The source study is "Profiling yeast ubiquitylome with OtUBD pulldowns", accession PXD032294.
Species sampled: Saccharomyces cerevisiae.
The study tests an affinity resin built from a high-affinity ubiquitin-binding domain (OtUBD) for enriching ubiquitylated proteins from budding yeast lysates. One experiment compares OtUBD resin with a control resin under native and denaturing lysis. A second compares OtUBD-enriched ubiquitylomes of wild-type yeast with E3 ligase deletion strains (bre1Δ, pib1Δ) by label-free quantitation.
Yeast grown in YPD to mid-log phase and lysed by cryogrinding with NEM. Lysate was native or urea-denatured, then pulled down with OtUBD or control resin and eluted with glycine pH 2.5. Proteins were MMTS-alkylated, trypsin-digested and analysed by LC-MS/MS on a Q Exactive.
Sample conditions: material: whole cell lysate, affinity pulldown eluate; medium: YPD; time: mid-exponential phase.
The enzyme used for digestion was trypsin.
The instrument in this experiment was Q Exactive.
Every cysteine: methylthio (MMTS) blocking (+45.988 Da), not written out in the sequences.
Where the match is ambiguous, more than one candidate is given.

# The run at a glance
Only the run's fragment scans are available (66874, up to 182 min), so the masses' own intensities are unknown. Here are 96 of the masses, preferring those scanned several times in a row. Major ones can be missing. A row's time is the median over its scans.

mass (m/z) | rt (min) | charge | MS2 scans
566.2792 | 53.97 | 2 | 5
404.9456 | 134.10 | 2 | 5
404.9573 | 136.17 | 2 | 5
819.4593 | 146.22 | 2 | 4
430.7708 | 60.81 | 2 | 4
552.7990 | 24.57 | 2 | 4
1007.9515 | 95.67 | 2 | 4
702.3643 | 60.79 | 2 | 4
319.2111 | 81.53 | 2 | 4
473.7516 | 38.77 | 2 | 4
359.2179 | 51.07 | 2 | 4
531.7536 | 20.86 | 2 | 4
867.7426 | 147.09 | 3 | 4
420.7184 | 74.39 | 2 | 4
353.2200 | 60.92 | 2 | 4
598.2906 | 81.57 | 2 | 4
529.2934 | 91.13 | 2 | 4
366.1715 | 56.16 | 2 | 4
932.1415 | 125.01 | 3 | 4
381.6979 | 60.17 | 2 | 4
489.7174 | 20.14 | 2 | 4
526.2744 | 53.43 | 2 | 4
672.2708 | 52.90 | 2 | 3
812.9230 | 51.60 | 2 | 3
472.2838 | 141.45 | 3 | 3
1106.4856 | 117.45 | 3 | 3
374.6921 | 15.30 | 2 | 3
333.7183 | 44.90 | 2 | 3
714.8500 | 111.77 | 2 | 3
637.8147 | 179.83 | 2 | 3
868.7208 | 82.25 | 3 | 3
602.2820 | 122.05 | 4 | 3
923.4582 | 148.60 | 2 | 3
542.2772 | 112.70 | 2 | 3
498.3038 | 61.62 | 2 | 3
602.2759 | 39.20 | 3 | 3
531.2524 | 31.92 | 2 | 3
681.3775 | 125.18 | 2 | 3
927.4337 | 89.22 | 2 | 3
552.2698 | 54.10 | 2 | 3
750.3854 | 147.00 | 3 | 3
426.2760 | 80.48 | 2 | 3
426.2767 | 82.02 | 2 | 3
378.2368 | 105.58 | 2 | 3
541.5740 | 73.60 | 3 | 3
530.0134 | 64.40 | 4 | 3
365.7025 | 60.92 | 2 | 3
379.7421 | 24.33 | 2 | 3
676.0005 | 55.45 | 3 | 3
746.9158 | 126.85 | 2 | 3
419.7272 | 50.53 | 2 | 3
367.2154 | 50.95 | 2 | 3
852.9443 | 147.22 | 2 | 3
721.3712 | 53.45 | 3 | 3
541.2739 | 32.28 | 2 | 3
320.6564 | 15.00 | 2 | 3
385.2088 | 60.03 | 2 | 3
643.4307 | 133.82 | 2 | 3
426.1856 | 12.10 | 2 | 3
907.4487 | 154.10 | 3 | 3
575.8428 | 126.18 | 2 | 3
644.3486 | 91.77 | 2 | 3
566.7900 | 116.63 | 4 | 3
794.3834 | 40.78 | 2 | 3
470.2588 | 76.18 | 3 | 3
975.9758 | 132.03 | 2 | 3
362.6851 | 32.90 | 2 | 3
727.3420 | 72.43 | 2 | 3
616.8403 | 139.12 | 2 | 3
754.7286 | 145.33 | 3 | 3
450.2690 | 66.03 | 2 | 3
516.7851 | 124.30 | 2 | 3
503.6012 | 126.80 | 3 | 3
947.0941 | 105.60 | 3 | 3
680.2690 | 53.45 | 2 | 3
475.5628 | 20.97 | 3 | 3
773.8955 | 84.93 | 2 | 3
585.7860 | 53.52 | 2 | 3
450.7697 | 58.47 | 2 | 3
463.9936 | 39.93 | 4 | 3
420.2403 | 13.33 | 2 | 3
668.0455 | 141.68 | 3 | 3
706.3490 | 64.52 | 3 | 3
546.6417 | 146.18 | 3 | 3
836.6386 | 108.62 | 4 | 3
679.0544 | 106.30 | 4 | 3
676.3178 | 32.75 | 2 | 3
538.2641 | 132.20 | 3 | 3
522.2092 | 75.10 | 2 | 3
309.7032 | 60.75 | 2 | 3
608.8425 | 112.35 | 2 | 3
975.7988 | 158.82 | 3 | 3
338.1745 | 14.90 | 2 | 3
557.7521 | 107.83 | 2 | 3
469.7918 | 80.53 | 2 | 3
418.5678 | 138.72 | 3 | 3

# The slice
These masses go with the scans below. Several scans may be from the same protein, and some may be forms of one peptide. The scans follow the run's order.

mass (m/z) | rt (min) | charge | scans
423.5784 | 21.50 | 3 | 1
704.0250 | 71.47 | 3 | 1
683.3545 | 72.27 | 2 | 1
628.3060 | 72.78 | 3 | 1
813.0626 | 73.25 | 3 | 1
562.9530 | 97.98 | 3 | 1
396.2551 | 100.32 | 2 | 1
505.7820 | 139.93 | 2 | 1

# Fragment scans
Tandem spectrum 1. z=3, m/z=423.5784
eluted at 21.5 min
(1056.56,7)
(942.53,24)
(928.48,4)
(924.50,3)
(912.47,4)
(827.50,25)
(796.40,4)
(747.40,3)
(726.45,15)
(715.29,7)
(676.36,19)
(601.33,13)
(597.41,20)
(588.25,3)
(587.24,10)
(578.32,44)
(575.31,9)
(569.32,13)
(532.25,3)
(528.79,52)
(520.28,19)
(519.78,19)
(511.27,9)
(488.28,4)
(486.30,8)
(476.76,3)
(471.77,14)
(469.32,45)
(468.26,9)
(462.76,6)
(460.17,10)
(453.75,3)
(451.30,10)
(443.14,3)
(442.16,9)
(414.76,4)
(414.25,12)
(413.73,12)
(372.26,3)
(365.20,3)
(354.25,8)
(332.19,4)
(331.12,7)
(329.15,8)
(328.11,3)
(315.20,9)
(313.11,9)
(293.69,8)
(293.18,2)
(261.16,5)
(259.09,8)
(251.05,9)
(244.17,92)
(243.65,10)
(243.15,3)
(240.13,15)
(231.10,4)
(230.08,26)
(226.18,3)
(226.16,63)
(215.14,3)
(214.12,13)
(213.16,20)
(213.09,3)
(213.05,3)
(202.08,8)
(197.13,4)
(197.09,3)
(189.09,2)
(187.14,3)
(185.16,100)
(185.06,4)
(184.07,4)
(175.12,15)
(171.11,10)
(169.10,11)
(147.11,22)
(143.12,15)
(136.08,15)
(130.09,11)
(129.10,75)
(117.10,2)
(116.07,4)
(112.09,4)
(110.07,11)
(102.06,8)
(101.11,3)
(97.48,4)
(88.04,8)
Proposed peptide: IVNDTEKPKPK
Reliability: firm, 99%
From: Heat shock protein 42 (HSP42, Q12329)
Assignments: y1 at 147.11; y2 at 244.17; y3 at 372.26; y4 at 469.32; y5 at 597.41; y6 at 726.45; y7 at 827.50; y7++ at 414.25; y8 at 942.53; y8++ at 471.77; y9 at 1056.56; y9++ at 528.79; y10++ at 578.32; b2 at 213.16; y1-H2O at 129.10; y1-NH3 at 130.09; y2-H2O at 226.16; y3-H2O at 354.25; y4-H2O at 451.30; y8-H2O at 924.50; y8-H2O++ at 462.76; y9-H2O++ at 519.78; y9-NH3++ at 520.28; y10-H2O++ at 569.32; a2 at 185.16; int ND-CO at 202.08; int TE-H2O at 213.09; int VN at 214.12; int ND at 230.08; int TE at 231.10; int NDT-H2O at 313.11; int VND at 329.15; int NDT at 331.12; int NDTE at 460.17; imm D at 88.04; imm K at 101.11; imm E at 102.06

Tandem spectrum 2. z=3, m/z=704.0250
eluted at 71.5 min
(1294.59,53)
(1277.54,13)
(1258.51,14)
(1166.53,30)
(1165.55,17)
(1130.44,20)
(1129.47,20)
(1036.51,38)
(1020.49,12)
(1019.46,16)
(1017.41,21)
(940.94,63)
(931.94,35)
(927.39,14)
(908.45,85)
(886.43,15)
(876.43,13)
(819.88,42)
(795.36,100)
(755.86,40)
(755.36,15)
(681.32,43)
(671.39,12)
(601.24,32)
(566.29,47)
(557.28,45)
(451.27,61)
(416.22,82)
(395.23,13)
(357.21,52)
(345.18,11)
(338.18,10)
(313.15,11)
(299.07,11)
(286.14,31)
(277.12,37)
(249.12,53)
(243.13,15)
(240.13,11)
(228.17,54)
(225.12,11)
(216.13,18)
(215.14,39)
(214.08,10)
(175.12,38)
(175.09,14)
Proposed peptide: VKEIESKEEQLNDDLYR as its M+2 isotope
Reliability: firm, 99%
From: Sensitive to high expression protein 9, mitochondrial (SHE9, Q04172)
Assignments: y1 at 175.12; y2 at 338.18; y3 at 451.27; y4 at 566.29; y5 at 681.32; y6 at 795.36; y7 at 908.45; y8 at 1036.51; y9 at 1165.55; y10 at 1294.59; y12++ at 755.36; y13++ at 819.88; y14++ at 876.43; b2 at 228.17; b3 at 357.21; y15-H2O++ at 931.94; int EI-CO at 215.14; int SK at 216.13; int EI-H2O at 225.12; int EI at 243.13; int ESK at 345.18; y12++ M+1 at 755.86

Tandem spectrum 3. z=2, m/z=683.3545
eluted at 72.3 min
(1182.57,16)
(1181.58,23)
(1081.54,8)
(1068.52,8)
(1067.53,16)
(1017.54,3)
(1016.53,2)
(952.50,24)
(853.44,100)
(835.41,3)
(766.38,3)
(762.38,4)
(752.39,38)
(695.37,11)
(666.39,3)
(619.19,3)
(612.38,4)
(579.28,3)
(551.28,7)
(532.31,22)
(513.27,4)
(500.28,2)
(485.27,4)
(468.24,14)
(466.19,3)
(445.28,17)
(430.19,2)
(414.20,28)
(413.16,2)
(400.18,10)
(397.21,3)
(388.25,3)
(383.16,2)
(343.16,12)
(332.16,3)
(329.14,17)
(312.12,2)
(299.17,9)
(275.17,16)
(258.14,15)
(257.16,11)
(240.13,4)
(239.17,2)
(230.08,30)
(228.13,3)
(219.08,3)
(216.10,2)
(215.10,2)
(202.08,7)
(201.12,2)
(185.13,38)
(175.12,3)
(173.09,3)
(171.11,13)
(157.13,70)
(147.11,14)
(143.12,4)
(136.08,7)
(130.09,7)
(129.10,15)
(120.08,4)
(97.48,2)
Proposed peptide: ALNDVTGYSGIQK
Reliability: firm, 99%
From: Sensitive to high expression protein 9, mitochondrial (SHE9, Q04172)
Assignments: y1 at 147.11; y2 at 275.17; y3 at 388.25; y4 at 445.28; y5 at 532.31; y6 at 695.37; y7 at 752.39; y8 at 853.44; y9 at 952.50; y10 at 1067.53; y11 at 1181.58; b2 at 185.13; b3 at 299.17; b4 at 414.20; b5 at 513.27; y1-H2O at 129.10; y1-NH3 at 130.09; y2-H2O at 257.16; y2-NH3 at 258.14; y9-NH3++ at 468.24; a2 at 157.13; a5 at 485.27; int GI-CO at 143.12; int GI at 171.11; int VT at 201.12; int ND-CO at 202.08; int DV at 215.10; int LN at 228.13; int ND at 230.08; int NDV at 329.14; int LND at 343.16; imm Y at 136.08

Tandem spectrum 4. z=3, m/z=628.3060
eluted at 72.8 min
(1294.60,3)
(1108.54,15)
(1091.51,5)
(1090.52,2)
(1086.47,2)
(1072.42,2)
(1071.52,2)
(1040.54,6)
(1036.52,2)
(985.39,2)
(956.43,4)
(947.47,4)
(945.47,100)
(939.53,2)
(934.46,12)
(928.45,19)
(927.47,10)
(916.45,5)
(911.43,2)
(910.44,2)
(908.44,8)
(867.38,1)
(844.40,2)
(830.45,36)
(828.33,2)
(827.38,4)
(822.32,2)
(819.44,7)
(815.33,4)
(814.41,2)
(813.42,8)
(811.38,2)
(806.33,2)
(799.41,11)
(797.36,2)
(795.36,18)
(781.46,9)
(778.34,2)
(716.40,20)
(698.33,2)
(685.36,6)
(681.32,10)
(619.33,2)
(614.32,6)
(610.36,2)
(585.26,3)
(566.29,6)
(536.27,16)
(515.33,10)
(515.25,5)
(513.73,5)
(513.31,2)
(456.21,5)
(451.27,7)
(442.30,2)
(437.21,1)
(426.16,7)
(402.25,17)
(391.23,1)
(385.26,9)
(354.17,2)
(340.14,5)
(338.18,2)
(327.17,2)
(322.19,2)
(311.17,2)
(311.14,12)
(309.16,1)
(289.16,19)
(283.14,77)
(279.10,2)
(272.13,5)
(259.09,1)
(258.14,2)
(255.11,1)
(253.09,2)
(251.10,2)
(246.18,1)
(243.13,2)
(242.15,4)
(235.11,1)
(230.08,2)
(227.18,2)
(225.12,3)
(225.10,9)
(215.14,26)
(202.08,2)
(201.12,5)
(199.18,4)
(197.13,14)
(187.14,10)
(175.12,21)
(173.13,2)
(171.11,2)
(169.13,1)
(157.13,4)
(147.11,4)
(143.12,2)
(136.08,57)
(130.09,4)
Proposed peptide: EIESKEEQLNDDLYR as its M+2 isotope
Reliability: firm, 99%
From: Sensitive to high expression protein 9, mitochondrial (SHE9, Q04172)
Assignments: y1 at 175.12; y2 at 338.18; y3 at 451.27; y4 at 566.29; y5 at 681.32; y6 at 795.36; y7 at 908.44; y8 at 1036.52; y10 at 1294.60; b2 at 243.13; y6-NH3 at 778.34; y13-NH3++ at 811.38; b2-H2O at 225.12; b3-H2O at 354.17; b6-H2O at 698.33; b7-H2O at 827.38; b8-NH3 at 956.43; a2 at 215.14; imm Y at 136.08

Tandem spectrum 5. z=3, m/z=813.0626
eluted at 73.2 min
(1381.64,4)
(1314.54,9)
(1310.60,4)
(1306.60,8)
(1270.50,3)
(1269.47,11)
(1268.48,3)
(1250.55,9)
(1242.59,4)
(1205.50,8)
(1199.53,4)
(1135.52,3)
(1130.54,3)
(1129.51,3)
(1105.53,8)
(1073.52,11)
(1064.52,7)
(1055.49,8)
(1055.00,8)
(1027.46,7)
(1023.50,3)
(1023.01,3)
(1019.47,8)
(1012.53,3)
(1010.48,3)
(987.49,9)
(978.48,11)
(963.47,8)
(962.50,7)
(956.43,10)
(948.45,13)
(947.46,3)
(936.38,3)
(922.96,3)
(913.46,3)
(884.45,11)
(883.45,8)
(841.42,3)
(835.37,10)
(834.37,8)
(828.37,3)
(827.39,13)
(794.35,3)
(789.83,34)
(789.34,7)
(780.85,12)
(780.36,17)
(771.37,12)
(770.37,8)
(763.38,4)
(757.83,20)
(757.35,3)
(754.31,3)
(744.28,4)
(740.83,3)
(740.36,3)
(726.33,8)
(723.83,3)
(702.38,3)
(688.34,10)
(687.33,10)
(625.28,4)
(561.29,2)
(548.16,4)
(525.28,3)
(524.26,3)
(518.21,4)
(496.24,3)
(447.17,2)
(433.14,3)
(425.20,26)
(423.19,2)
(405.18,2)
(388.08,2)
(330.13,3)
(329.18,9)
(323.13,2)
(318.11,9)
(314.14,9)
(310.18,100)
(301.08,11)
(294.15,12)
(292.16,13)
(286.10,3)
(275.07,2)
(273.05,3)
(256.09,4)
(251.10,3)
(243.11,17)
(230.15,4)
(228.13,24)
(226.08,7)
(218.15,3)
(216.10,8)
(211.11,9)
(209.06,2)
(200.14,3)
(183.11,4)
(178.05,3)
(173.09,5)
Proposed peptide: INTAEIDRPEVATAETTTTEM[Oxidation]K
Reliability: firm, 99%
From: Sensitive to high expression protein 9, mitochondrial (SHE9, Q04172)
Assignments: y2 at 294.15; y3 at 423.19; y5 at 625.28; y6 at 726.33; y7 at 827.39; y8 at 956.43; y9 at 1027.46; y11 at 1199.53; y18++ at 1019.47; y19++ at 1055.00; y20++ at 1105.53; b2 at 228.13; b3 at 329.18; b8 at 913.46; y2-CH4SO at 230.15; y3-H2O at 405.18; y7-CH4SO at 763.38; y18-CH4SO++ at 987.49; y18-H2O++ at 1010.48; y20-CH4SO++ at 1073.52; b2-NH3 at 211.11; b7-NH3 at 740.36; b10-H2O++ at 561.29; a2 at 200.14

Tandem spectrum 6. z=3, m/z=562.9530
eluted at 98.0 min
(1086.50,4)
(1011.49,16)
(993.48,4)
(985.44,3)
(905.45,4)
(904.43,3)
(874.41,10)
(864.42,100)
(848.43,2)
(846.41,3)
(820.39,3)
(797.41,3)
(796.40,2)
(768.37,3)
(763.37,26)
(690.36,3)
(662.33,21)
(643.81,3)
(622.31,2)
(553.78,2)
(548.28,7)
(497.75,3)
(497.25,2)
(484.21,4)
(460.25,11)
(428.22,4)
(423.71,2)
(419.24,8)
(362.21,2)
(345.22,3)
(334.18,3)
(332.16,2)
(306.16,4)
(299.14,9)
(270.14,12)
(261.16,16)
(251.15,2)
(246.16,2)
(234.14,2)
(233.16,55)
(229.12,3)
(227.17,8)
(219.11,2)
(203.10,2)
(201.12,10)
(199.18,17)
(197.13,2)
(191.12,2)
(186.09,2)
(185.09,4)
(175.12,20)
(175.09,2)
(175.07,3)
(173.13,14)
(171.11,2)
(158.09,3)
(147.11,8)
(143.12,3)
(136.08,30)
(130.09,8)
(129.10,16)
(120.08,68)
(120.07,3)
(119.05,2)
Proposed peptide: SSLISLTSEFGHGHSK
Reliability: firm, 99%
From: Uncharacterized protein YBR071W (YBR071W, P38243)
Assignments: y1 at 147.11; y2 at 234.14; y4 at 428.22; y6 at 622.31; y9 at 985.44; y10 at 1086.50; y12++ at 643.81; b2 at 175.07; y1-H2O at 129.10; y1-NH3 at 130.09; b3-H2O at 270.14; imm F at 120.08

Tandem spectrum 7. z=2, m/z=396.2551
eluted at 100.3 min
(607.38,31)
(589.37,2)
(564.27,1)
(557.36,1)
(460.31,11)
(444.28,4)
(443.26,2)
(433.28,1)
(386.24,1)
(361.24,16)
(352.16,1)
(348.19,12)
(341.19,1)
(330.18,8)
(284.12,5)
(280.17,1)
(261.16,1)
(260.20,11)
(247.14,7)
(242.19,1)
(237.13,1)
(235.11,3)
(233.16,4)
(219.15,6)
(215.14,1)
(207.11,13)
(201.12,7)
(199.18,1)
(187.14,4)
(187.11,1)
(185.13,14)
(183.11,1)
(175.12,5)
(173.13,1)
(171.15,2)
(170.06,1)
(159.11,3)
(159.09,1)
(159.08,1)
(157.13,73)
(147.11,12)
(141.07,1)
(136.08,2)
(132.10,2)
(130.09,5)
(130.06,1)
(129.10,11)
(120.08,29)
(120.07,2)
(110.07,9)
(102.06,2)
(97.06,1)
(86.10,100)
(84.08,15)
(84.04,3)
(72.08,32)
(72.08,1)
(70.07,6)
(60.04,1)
Proposed peptide: ALFVTLK
Reliability: firm, 99%
From: Sensitive to high expression protein 9, mitochondrial (SHE9, Q04172)
Assignments: y1 at 147.11; y2 at 260.20; y3 at 361.24; y4 at 460.31; y5 at 607.38; b2 at 185.13; y1-H2O at 129.10; y1-NH3 at 130.09; y2-H2O at 242.19; y5-H2O at 589.37; a2 at 157.13; int VT-CO at 173.13; int VT-H2O at 183.11; int TL-CO at 187.14; int VT at 201.12; int TL at 215.14; int FV-CO at 219.15; int LF-CO at 233.16; int FV at 247.14; int LF at 261.16; int FVT-H2O at 330.18; int FVT at 348.19; imm V at 72.08; imm K-NH3 at 84.08; imm L/I at 86.10; imm F at 120.08

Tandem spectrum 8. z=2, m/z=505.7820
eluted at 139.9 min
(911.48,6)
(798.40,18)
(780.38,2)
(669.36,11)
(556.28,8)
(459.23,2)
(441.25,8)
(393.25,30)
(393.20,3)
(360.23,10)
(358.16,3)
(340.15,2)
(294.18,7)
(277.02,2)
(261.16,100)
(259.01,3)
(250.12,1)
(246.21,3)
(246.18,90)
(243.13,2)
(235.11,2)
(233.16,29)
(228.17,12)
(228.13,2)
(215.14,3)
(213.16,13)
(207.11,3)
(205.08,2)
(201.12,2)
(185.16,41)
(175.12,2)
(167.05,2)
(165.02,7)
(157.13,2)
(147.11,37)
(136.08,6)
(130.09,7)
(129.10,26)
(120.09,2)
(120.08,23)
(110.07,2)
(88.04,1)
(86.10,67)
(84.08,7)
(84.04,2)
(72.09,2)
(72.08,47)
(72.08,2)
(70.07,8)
Proposed peptide: VLEIDFFK
Reliability: firm, 99%
From: Condensin complex subunit 2 (BRN1, P38170)
Assignments: y1 at 147.11; y2 at 294.18; y3 at 441.25; y4 at 556.28; y5 at 669.36; y6 at 798.40; y7 at 911.48; b2 at 213.16; y1-H2O at 129.10; y1-NH3 at 130.09; y6-H2O at 780.38; a2 at 185.16; int LE-CO at 215.14; int LE at 243.13; int EID-H2O at 340.15; int EID at 358.16; imm V at 72.08; imm E-H2O at 84.04; imm K-NH3 at 84.08; imm L/I at 86.10; imm D at 88.04; imm F at 120.08

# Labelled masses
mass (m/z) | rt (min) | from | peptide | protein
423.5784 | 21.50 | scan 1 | IVNDTEKPKPK | HSP42
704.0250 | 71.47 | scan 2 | VKEIESKEEQLNDDLYR as its M+2 isotope | SHE9
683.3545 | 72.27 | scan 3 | ALNDVTGYSGIQK | SHE9
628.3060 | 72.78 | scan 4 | EIESKEEQLNDDLYR as its M+2 isotope | SHE9
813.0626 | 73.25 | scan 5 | INTAEIDRPEVATAETTTTEM[Oxidation]K | SHE9
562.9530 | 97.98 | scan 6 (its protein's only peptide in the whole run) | SSLISLTSEFGHGHSK | YBR071W (rests on one peptide)
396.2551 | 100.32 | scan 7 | ALFVTLK | SHE9
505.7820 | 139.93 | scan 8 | VLEIDFFK | BRN1

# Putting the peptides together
- Scans 2, 3, 4, 5 and 7: 5 peptides of Sensitive to high expression protein 9, mitochondrial (SHE9, Q04172). These scans cover residues 168-180, 259-275, 382-403 and 414-420 of its 456 residues.